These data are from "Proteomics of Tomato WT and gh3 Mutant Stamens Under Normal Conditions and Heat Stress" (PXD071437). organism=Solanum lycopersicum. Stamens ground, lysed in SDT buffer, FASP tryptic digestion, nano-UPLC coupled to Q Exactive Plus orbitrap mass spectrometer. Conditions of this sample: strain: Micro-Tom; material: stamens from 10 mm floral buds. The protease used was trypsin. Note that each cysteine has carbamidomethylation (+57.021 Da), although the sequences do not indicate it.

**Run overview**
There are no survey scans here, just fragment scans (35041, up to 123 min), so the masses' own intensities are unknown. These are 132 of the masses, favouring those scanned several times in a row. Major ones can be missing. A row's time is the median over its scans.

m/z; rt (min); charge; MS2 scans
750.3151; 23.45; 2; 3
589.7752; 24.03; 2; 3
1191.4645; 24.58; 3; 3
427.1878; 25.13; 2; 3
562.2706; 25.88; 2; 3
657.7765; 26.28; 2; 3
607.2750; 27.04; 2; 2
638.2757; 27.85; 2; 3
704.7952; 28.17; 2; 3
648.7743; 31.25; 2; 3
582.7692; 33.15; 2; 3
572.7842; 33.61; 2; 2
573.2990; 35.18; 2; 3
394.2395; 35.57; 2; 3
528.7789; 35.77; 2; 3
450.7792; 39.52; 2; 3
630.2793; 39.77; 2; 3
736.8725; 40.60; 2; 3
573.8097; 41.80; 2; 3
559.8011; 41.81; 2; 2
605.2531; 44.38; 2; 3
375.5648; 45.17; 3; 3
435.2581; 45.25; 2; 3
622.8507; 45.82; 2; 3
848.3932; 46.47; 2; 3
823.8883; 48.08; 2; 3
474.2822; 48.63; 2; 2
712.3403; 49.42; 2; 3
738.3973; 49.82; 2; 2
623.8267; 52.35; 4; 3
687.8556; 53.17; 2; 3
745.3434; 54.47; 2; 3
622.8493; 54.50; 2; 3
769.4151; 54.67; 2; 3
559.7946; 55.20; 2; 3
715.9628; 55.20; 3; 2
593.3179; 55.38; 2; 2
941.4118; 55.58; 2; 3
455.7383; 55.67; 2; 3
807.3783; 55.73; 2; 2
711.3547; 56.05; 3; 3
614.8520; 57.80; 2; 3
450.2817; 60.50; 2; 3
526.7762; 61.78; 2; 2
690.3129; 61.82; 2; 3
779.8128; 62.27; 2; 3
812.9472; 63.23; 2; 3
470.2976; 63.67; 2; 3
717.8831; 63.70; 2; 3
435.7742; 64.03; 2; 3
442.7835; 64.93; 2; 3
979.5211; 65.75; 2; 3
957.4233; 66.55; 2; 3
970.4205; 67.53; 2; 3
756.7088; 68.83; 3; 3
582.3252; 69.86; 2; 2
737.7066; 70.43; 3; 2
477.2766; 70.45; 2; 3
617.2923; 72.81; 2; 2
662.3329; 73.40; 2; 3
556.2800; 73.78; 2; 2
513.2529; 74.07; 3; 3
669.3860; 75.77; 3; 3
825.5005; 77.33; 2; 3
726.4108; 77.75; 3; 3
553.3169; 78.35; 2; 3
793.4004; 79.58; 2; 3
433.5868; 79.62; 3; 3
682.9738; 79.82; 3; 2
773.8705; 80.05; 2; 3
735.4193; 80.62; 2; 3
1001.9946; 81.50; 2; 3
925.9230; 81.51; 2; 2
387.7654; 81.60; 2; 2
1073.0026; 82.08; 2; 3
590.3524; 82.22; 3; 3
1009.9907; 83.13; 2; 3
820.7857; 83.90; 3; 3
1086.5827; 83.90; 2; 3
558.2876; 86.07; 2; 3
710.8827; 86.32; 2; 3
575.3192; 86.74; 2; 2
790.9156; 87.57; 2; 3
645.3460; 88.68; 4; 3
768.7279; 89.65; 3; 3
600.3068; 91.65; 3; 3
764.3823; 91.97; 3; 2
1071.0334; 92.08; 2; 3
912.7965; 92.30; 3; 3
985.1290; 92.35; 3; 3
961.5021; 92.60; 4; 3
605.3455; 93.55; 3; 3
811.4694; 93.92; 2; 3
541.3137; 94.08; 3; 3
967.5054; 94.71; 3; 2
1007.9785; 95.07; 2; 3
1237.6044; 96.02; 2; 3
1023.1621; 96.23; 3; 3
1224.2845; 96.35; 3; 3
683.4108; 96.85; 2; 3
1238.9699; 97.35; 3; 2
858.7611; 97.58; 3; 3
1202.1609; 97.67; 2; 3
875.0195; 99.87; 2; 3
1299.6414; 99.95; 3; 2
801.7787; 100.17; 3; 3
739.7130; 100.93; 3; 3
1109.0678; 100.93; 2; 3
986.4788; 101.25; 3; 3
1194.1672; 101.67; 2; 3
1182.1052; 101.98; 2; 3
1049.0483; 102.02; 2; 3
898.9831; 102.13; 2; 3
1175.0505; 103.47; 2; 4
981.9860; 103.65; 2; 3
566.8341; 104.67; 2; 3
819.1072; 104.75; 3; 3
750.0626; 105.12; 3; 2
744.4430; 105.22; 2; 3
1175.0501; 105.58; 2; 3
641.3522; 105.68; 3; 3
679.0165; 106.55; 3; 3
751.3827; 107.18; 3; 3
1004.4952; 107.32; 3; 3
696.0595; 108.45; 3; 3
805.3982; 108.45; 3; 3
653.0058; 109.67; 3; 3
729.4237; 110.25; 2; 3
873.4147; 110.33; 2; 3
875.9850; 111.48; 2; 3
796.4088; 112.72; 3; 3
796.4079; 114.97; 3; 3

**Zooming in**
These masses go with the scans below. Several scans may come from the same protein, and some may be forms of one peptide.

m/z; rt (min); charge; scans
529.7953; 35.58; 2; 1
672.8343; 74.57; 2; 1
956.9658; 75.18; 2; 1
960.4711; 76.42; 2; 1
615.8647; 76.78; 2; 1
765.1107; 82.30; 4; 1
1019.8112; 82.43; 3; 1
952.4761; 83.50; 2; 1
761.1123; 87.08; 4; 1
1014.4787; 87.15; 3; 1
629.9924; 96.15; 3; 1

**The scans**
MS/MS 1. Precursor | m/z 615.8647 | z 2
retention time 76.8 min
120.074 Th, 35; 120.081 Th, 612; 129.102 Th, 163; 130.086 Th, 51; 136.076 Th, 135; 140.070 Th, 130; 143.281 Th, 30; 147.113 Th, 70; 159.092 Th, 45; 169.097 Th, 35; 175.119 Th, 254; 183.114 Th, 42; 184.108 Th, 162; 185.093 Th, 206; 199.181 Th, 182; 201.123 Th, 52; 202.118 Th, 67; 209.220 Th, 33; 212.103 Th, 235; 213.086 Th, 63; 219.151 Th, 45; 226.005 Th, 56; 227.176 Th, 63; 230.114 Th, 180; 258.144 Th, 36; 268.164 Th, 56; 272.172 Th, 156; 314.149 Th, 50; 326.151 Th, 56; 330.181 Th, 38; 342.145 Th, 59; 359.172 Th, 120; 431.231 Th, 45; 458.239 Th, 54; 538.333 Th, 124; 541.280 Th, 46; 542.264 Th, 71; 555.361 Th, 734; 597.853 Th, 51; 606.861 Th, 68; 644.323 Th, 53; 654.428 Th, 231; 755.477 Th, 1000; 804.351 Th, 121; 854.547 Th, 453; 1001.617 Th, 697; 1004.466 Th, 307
Possible sequences:
#1 QTFVTVPAVLR [high]
Protein: Peroxidase (LOC101257228, A0A3Q7FZA3)
Peak annotations: 175.119 = y1; 555.361 = y5; 654.428 = y6; 755.477 = y7; 854.547 = y8; 1001.617 = y9; 230.114 = b2; 538.333 = y5-NH3; 212.103 = b2-H2O; 213.086 = b2-NH3; 359.172 = b3-H2O; 458.239 = b4-H2O; 202.118 = a2; 606.861 = precursor-H2O++; 169.097 = internal PA; 183.114 = internal VT-H2O; 201.123 = internal VT; 268.164 = internal VPA; 120.081 = imm. F

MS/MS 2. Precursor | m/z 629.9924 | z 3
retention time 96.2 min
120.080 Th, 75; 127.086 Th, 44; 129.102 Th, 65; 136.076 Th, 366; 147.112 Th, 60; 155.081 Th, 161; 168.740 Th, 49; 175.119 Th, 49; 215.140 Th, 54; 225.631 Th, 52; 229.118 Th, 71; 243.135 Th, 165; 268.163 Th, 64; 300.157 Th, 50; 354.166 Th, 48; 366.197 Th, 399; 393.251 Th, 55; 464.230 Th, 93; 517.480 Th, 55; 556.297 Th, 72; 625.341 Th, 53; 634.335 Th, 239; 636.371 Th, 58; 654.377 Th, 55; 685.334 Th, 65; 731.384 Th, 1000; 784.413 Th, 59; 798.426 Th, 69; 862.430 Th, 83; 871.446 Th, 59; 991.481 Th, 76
Possible sequences:
#1 LEIELAEVEMPGLMASR [high]
Protein: Adenosylhomocysteinase (SAHH, Q9SWF5)
Peak annotations: 175.119 = y1; 464.230 = y4; 634.335 = y6; 731.384 = y7; 366.197 = y7++; 862.430 = y8; 991.481 = y9; 243.135 = b2; 798.426 = b7; 215.140 = a2; 127.086 = internal PG-CO; 155.081 = internal PG; 229.118 = internal EV; 300.157 = internal AEV

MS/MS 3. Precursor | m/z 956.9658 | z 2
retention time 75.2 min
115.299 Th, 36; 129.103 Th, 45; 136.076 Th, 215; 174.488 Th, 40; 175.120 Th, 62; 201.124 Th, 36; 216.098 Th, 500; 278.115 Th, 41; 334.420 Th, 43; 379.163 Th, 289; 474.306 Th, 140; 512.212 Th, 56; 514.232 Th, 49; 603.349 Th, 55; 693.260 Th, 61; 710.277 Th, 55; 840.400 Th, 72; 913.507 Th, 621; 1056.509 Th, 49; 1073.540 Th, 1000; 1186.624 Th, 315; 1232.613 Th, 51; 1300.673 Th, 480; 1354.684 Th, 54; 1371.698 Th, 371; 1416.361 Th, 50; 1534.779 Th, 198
Possible sequences:
#1 TNYYANICPNVESIVR [high]
Protein: Peroxidase (LOC101257228, A0A3Q7FZA3)
Peak annotations: 175.120 = y1; 474.306 = y4; 603.349 = y5; 913.507 = y8; 1073.540 = y9; 1186.624 = y10; 1300.673 = y11; 1371.698 = y12; 1534.779 = y13; 216.098 = b2; 379.163 = b3; 840.400 = b7; 1056.509 = y9-NH3; 1354.684 = y12-NH3; 710.277 = b6-NH3; 201.124 = internal SI; 278.115 = internal NY; 136.076 = imm. Y

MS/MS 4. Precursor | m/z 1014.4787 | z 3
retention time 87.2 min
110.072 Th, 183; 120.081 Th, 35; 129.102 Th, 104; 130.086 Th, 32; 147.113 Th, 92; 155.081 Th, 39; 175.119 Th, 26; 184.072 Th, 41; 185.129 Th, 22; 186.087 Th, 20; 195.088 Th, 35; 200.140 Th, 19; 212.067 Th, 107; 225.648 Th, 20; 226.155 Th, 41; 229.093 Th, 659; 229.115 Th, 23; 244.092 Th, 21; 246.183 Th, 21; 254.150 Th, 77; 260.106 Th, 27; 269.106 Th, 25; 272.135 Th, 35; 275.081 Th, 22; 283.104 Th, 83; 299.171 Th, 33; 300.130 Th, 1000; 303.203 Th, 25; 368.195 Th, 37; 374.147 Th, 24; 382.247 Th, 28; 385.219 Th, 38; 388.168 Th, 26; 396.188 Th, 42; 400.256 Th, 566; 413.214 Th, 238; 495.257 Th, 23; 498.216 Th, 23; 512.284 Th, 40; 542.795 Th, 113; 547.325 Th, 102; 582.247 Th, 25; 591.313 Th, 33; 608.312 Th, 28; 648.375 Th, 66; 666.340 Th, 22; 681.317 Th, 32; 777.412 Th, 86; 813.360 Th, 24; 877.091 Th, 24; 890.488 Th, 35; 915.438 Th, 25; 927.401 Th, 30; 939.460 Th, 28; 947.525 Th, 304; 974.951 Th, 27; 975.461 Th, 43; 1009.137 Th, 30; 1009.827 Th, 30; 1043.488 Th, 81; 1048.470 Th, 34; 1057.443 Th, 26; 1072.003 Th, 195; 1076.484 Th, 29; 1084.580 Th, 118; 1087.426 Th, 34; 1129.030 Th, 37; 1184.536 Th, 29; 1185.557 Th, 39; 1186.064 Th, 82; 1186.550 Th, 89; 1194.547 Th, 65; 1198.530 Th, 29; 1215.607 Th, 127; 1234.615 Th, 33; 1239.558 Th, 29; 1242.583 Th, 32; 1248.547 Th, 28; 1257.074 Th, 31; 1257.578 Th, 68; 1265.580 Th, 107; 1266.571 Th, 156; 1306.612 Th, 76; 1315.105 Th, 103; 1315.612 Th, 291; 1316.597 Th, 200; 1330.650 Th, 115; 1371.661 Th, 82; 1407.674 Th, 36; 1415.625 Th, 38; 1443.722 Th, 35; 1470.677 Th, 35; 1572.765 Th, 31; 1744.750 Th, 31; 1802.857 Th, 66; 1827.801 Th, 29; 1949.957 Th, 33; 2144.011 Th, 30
Possible sequences:
#1 NNAIVCNIGHFDNEIDMHGLETFPGVK [high]
Protein: Adenosylhomocysteinase (SAHH, Q9SWF5)
Peak annotations: 147.113 = y1; 246.183 = y2; 303.203 = y3; 400.256 = y4; 547.325 = y5; 648.375 = y6; 777.412 = y7; 890.488 = y8; 947.525 = y9; 1084.580 = y10; 542.795 = y10++; 1215.607 = y11; 608.312 = y11++; 1330.650 = y12; 1443.722 = y13; 1572.765 = y14; 974.951 = y17++; 1043.488 = y18++; 1072.003 = y19++; 1185.557 = y21++; 1265.580 = y22++; 1315.105 = y23++; 1371.661 = y24++; 229.093 = b2; 300.130 = b3; 413.214 = b4; 512.284 = b5; 1076.484 = b19++; 129.102 = y1-H2O; 130.086 = y1-NH3; 382.247 = y4-H2O; 1257.074 = y22-NH3++; 1306.612 = y23-NH3++; 212.067 = b2-NH3; 283.104 = b3-NH3; 396.188 = b4-NH3; 495.257 = b5-NH3; 1239.558 = b22-NH3++; 272.135 = a3; 385.219 = a4; 155.081 = internal PG; 185.129 = internal AI; 186.087 = internal NA; 195.088 = internal GH; 244.092 = internal NE; 254.150 = internal PGV; 260.106 = internal VC; 269.106 = internal MH; 275.081 = internal CN; 299.171 = internal NAI; 374.147 = internal VCN; 388.168 = internal CNI; 110.072 = imm. H; 120.081 = imm. F; 975.461 = y17++ isotope; 1186.064 = y21++ isotope; 1257.578 = y22-NH3++ isotope; 1315.612 = y23++ isotope

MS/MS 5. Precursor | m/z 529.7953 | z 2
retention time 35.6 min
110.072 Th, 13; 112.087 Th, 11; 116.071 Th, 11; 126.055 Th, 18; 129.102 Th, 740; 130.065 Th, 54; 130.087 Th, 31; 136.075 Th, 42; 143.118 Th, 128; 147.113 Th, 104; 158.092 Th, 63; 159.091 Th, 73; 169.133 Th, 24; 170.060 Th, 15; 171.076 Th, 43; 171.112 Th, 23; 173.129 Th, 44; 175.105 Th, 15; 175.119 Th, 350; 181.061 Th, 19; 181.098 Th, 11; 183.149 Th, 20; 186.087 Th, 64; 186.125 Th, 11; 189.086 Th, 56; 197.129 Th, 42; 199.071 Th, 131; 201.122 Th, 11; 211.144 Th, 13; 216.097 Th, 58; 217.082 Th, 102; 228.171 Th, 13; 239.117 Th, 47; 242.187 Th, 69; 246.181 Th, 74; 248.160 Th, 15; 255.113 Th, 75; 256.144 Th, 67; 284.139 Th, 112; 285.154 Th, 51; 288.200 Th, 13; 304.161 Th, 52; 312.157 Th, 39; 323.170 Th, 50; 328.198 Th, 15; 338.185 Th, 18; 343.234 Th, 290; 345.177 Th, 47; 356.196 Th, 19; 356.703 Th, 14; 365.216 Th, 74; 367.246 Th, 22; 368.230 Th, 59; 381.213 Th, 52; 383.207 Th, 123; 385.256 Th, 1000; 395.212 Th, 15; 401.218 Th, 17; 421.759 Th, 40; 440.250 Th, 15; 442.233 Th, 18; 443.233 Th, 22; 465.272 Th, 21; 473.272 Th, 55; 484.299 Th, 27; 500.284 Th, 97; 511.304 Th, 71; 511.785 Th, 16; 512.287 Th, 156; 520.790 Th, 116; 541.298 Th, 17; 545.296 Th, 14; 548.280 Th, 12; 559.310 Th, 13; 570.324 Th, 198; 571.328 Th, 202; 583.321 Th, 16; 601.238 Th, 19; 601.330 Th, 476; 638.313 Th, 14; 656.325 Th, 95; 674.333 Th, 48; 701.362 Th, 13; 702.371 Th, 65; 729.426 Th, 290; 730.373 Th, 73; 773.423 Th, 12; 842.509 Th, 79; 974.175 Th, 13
Possible sequences:
#1 ESLKTDPLR [high]
Protein: Adenosylhomocysteinase (SAHH, Q9SWF5)
Peak annotations: 175.119 = y1; 288.200 = y2; 385.256 = y3; 500.284 = y4; 601.330 = y5; 729.426 = y6; 365.216 = y6++; 842.509 = y7; 421.759 = y7++; 465.272 = y8++; 217.082 = b2; 559.310 = b5; 674.333 = b6; 158.092 = y1-NH3; 367.246 = y3-H2O; 368.230 = y3-NH3; 583.321 = y5-H2O; 356.703 = y6-NH3++; 199.071 = b2-H2O; 312.157 = b3-H2O; 440.250 = b4-H2O; 541.298 = b5-H2O; 656.325 = b6-H2O; 189.086 = a2; 520.790 = precursor-H2O++; 173.129 = internal SL-CO; 183.149 = internal PL-CO; 201.122 = internal SL; 211.144 = internal PL; 242.187 = internal LK; 343.234 = internal LKT; 345.177 = internal KTD; 442.233 = internal KTDP; 112.087 = imm. R-NH3
Probably co-isolated: GINAMPPQTK (2+), giving 147.113 = y1; 171.112 = b2; 248.160 = y2; 285.154 = b3; 356.196 = b4; 473.272 = y4; 570.324 = y5; 701.362 = y6

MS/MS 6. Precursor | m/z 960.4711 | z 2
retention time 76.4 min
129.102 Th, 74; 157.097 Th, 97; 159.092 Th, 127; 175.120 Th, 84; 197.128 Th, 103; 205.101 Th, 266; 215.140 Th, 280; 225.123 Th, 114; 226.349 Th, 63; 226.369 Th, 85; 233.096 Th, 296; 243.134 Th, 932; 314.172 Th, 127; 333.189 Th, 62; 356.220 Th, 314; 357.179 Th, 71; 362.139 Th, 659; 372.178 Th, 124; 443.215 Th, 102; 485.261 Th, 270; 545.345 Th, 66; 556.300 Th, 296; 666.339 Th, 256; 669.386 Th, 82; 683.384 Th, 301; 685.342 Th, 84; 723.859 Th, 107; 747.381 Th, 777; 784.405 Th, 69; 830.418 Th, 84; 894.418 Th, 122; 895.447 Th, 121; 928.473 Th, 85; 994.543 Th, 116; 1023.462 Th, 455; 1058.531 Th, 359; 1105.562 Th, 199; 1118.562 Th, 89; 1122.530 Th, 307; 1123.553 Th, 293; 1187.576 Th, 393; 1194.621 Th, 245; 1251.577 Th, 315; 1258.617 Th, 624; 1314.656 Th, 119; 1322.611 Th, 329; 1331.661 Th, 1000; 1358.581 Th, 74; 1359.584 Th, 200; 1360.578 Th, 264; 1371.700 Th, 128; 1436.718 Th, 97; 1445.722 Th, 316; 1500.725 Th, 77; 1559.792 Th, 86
Relative to scan 2, the neutral mass is about 31.97 Da heavier. Shared peaks include that scan's b2 and y1. Moved by the same mass: scan 2's y8 to 894.418, y9 to 1023.462.
Possible sequences:
#1 LEIELAEVEM(+15.99)PGLM(+15.99)ASR [fairly high]
Protein: Adenosylhomocysteinase (SAHH, Q9SWF5)
Peak annotations: 175.120 = y1; 333.189 = y3; 747.381 = y7; 894.418 = y8; 1023.462 = y9; 1122.530 = y10; 1251.577 = y11; 1322.611 = y12; 243.134 = b2; 356.220 = b3; 485.261 = b4; 669.386 = b6; 683.384 = y7-CH4SO; 1058.531 = y10-CH4SO; 1187.576 = y11-CH4SO; 1258.617 = y12-CH4SO; 1371.700 = y13-CH4SO; 830.418 = y15-H2O++; 225.123 = b2-H2O; 215.140 = a2; 928.473 = precursor-CH4SO++; 314.172 = internal ELA; 372.178 = internal EIE; 443.215 = internal ELAE

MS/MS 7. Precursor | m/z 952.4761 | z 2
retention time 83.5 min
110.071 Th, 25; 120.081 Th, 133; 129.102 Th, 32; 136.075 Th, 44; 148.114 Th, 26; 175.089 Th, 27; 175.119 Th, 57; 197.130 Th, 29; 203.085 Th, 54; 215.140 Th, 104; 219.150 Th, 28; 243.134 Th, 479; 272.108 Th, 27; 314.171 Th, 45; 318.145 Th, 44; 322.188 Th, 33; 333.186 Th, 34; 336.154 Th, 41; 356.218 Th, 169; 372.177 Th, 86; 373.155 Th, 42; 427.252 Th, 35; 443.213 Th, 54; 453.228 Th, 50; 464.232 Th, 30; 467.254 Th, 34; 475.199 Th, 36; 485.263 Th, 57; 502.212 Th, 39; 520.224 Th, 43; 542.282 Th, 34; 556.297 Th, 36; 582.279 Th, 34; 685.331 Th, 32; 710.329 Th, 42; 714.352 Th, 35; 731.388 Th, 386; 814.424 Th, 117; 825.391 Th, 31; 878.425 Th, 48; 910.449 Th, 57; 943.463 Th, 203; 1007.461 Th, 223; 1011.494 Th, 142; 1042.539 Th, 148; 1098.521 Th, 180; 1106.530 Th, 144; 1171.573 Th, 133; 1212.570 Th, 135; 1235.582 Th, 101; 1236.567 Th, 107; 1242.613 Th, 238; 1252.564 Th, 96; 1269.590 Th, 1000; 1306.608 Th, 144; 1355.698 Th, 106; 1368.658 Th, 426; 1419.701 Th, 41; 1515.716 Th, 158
Relative to scan 6, the neutral mass is about 15.99 Da lighter. Recurring here: that scan's b2, b3, b4, y1 and y3. Moved by the same mass: that scan's y7 to 731.388, y8 to 878.425, y9 to 1007.461, y10 to 1106.530, y11 to 1235.582.
Possible sequences:
#1 LEIELAEVEM(+15.99)PGLMASR [high]
Protein: Adenosylhomocysteinase (SAHH, Q9SWF5)
Peak annotations: 175.119 = y1; 333.186 = y3; 464.232 = y4; 731.388 = y7; 878.425 = y8; 1007.461 = y9; 1106.530 = y10; 1235.582 = y11; 1306.608 = y12; 1419.701 = y13; 243.134 = b2; 356.218 = b3; 485.263 = b4; 714.352 = y7-NH3; 814.424 = y8-CH4SO; 1042.539 = y10-CH4SO; 1171.573 = y11-CH4SO; 1242.613 = y12-CH4SO; 1355.698 = y13-CH4SO; 467.254 = b4-H2O; 215.140 = a2; 943.463 = precursor-H2O++; 314.171 = internal ELA; 372.177 = internal EIE; 427.252 = internal IELA; 443.213 = internal ELAE
Probably co-isolated: MASTFVGNSTSIQEMFR (2+), giving 203.085 = b2; 322.188 = y2; 453.228 = y3; 710.329 = y5; 910.449 = y7; 1011.494 = y8; 1098.521 = y9; 1212.570 = y10; 1269.590 = y11; 1368.658 = y12

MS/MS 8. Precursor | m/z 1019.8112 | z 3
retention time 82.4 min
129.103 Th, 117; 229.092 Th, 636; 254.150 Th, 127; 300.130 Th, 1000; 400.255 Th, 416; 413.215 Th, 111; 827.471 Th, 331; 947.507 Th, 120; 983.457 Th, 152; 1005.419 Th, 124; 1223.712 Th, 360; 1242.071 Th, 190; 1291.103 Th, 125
Against scan 4, the neutral mass is about 16.00 Da heavier. Shared peaks include that scan's b2, b3, b4 and y4.
Possible sequences:
#1 NNAIVCNIGHFDNEIDM(+15.99)HGLETFPGVK [low]
Protein: Adenosylhomocysteinase (SAHH, Q9SWF5), if the peptide is right
Peak annotations: 400.255 = y4; 229.092 = b2; 300.130 = b3; 413.215 = b4; 129.103 = y1-H2O; 254.150 = internal PGV

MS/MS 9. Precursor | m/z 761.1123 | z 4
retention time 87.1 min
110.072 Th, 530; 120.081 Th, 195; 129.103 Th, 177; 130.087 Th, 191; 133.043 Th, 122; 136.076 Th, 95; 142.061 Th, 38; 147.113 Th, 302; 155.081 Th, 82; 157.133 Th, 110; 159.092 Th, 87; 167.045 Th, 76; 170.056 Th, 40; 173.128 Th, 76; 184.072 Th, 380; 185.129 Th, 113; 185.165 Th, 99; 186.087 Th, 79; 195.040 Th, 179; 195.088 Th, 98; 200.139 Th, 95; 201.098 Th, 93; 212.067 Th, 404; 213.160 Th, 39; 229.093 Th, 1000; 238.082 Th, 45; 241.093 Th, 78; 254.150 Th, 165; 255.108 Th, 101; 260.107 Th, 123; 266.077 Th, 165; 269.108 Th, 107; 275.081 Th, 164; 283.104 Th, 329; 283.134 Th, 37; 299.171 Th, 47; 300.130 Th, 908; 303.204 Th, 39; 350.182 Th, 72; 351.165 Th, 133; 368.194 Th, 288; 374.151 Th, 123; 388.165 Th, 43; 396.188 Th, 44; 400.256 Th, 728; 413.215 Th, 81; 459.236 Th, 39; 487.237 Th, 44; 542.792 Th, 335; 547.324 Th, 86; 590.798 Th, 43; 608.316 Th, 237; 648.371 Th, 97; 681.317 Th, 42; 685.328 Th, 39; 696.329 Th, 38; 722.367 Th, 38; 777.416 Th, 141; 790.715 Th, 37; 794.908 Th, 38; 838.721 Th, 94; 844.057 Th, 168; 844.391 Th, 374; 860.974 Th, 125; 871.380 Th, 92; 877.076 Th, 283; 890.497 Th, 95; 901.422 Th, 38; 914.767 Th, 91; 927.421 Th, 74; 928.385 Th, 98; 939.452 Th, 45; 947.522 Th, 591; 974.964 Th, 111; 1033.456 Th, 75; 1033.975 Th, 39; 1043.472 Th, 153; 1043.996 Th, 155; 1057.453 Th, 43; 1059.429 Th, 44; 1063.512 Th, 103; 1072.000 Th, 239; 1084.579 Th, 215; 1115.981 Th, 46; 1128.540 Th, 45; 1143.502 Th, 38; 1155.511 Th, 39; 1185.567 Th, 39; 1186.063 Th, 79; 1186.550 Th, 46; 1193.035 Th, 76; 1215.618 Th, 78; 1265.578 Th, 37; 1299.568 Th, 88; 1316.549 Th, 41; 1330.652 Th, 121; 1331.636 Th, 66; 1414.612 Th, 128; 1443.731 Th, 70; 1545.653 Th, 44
The same neutral mass as scan 4, in a different charge state and at about the same time. The peaks in common include scan 4's y11, y11++, y12, y13, y17++, y19++, y21++ and y22++.
Possible sequences:
#1 NNAIVCNIGHFDNEIDMHGLETFPGVK [high]
Protein: Adenosylhomocysteinase (SAHH, Q9SWF5)
Peak annotations: 147.113 = y1; 303.204 = y3; 400.256 = y4; 547.324 = y5; 648.371 = y6; 777.416 = y7; 890.497 = y8; 947.522 = y9; 1084.579 = y10; 542.792 = y10++; 1215.618 = y11; 608.316 = y11++; 1330.652 = y12; 1443.731 = y13; 722.367 = y13++; 901.422 = y16++; 974.964 = y17++; 1072.000 = y19++; 1128.540 = y20++; 1185.567 = y21++; 790.715 = y21+++; 1265.578 = y22++; 844.057 = y22+++; 877.076 = y23+++; 914.767 = y24+++; 229.093 = b2; 300.130 = b3; 413.215 = b4; 129.103 = y1-H2O; 130.087 = y1-NH3; 212.067 = b2-NH3; 283.104 = b3-NH3; 396.188 = b4-NH3; 201.098 = a2; 155.081 = internal PG; 157.133 = internal AI-CO; 185.129 = internal AI; 185.165 = internal IV-CO; 186.087 = internal NA; 195.088 = internal GH; 213.160 = internal IV; 254.150 = internal PGV; 260.107 = internal VC; 269.108 = internal MH; 275.081 = internal CN; 299.171 = internal NAI; 374.151 = internal VCN; 388.165 = internal CNI; 487.237 = internal IVCN; 110.072 = imm. H; 120.081 = imm. F; 133.043 = imm. C(cam); 844.391 = y22+++ isotope; 1186.063 = y21++ isotope

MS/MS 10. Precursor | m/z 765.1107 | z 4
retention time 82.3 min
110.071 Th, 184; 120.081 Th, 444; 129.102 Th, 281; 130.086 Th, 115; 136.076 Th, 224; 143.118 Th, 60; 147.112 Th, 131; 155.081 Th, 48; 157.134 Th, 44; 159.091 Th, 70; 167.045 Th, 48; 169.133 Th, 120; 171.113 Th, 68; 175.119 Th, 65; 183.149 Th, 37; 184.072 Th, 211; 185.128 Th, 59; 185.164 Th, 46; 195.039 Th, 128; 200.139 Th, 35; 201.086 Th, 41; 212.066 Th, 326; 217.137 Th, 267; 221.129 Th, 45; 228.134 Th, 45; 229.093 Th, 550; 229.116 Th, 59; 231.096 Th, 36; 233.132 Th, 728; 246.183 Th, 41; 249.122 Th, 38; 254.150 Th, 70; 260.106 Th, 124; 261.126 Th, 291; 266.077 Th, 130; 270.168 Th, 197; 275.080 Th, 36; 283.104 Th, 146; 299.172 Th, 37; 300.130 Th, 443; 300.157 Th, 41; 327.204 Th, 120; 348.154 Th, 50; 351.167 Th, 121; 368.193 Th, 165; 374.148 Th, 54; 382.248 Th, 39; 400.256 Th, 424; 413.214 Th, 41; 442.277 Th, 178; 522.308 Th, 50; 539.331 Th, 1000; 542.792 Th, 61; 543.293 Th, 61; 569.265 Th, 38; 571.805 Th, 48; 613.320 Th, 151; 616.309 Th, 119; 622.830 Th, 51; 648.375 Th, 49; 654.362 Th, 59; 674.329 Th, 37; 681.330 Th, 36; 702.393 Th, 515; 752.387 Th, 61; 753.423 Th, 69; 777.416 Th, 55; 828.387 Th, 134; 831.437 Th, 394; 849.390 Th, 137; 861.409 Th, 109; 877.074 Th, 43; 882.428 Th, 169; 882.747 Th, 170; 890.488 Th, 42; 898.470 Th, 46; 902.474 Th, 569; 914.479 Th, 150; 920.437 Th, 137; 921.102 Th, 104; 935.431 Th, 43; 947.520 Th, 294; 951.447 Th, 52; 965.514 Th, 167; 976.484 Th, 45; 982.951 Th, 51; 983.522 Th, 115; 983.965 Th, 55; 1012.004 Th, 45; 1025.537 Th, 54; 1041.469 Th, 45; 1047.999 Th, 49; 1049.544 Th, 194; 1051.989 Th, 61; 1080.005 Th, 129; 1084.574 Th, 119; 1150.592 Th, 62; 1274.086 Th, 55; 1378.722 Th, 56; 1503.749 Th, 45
Relative to scan 9, this peptide measures about 15.99 Da heavier. The peaks in common include that scan's y1, y4, y6, y7, y8, y9, y10 and y10++. Moved by the same mass, divided by the ion's charge: scan 9's y11++ to 616.309, y17++ to 982.951, y19++ to 1080.005, y22+++ to 849.390.
Possible sequences:
#1 NNAIVCNIGHFDNEIDM(+15.99)HGLETFPGVK [high]
Protein: Adenosylhomocysteinase (SAHH, Q9SWF5)
Peak annotations: 147.112 = y1; 246.183 = y2; 400.256 = y4; 648.375 = y6; 777.416 = y7; 890.488 = y8; 947.520 = y9; 1084.574 = y10; 542.792 = y10++; 616.309 = y11++; 982.951 = y17++; 1080.005 = y19++; 849.390 = y22+++; 229.093 = b2; 300.130 = b3; 413.214 = b4; 129.102 = y1-H2O; 130.086 = y1-NH3; 1047.999 = y19-CH4SO++; 212.066 = b2-NH3; 283.104 = b3-NH3; 882.428 = b8-NH3; 254.150 = internal PGV; 299.172 = internal NAI; 300.157 = internal GLE; 374.148 = internal VCN; 110.071 = imm. H; 120.081 = imm. F; 543.293 = y10++ isotope

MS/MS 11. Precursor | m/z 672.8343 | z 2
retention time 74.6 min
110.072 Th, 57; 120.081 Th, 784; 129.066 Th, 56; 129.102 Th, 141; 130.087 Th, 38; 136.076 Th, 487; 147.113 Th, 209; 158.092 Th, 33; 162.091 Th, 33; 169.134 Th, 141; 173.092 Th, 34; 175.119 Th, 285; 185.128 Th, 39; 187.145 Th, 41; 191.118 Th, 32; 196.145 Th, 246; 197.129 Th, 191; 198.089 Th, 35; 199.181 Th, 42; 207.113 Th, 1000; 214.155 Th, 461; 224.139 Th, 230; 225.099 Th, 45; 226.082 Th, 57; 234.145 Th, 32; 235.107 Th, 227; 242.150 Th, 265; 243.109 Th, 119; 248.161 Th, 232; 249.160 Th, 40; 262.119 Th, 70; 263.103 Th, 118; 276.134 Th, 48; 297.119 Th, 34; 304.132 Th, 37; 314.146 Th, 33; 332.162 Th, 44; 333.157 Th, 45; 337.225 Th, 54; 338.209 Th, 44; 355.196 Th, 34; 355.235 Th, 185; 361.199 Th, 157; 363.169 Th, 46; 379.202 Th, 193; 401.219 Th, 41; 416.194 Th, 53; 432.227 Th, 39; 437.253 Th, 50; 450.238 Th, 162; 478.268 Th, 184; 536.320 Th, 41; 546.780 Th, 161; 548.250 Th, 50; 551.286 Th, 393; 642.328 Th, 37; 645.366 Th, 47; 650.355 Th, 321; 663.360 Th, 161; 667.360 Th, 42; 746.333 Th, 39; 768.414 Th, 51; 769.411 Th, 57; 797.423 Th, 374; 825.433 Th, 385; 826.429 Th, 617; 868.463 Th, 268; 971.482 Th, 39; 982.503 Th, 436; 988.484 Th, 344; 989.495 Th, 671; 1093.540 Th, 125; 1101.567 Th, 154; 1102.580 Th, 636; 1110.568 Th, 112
Possible sequences:
#1 SFQNAFVTAMTK [high]
Protein: Peroxidase (LOC101257228, A0A3Q7FZA3)
Peak annotations: 147.113 = y1; 248.161 = y2; 379.202 = y3; 450.238 = y4; 551.286 = y5; 650.355 = y6; 797.423 = y7; 868.463 = y8; 982.503 = y9; 1110.568 = y10; 235.107 = b2; 363.169 = b3; 548.250 = b5; 129.102 = y1-H2O; 130.087 = y1-NH3; 432.227 = y4-H2O; 1093.540 = y10-NH3; 546.780 = y10-H2O++; 207.113 = a2; 173.092 = internal TA; 243.109 = internal QN; 276.134 = internal FQ; 304.132 = internal TAM; 314.146 = internal QNA; 333.157 = internal NAF; 120.081 = imm. F

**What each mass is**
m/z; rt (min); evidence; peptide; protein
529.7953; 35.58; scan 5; ESLKTDPLR; SAHH
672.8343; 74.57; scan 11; SFQNAFVTAMTK; Peroxidase (A0A3Q7FZA3)
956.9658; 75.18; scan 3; TNYYANICPNVESIVR; Peroxidase (A0A3Q7FZA3)
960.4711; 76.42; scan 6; LEIELAEVEM(+15.99)PGLM(+15.99)ASR; SAHH
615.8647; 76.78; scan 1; QTFVTVPAVLR; Peroxidase (A0A3Q7FZA3)
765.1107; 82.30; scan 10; NNAIVCNIGHFDNEIDM(+15.99)HGLETFPGVK; SAHH
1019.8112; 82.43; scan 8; NNAIVCNIGHFDNEIDM(+15.99)HGLETFPGVK (uncertain); SAHH, if the peptide is right
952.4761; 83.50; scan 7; LEIELAEVEM(+15.99)PGLMASR; SAHH
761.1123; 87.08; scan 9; NNAIVCNIGHFDNEIDMHGLETFPGVK; SAHH
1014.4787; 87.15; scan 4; NNAIVCNIGHFDNEIDMHGLETFPGVK; SAHH
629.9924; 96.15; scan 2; LEIELAEVEMPGLMASR; SAHH

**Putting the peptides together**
- Scans 1, 3 and 11: 3 peptides of Peroxidase (LOC101257228, A0A3Q7FZA3). These scans cover residues 32-47, 56-66 and 299-310 of its 332 residues.
- Scans 2, 4, 5, 6, 7, 9 and 10: 3 peptides of Adenosylhomocysteinase (SAHH, Q9SWF5). These scans cover residues 27-43, 183-191 and 341-367 of its 485 residues. Scan 8 may belong here too.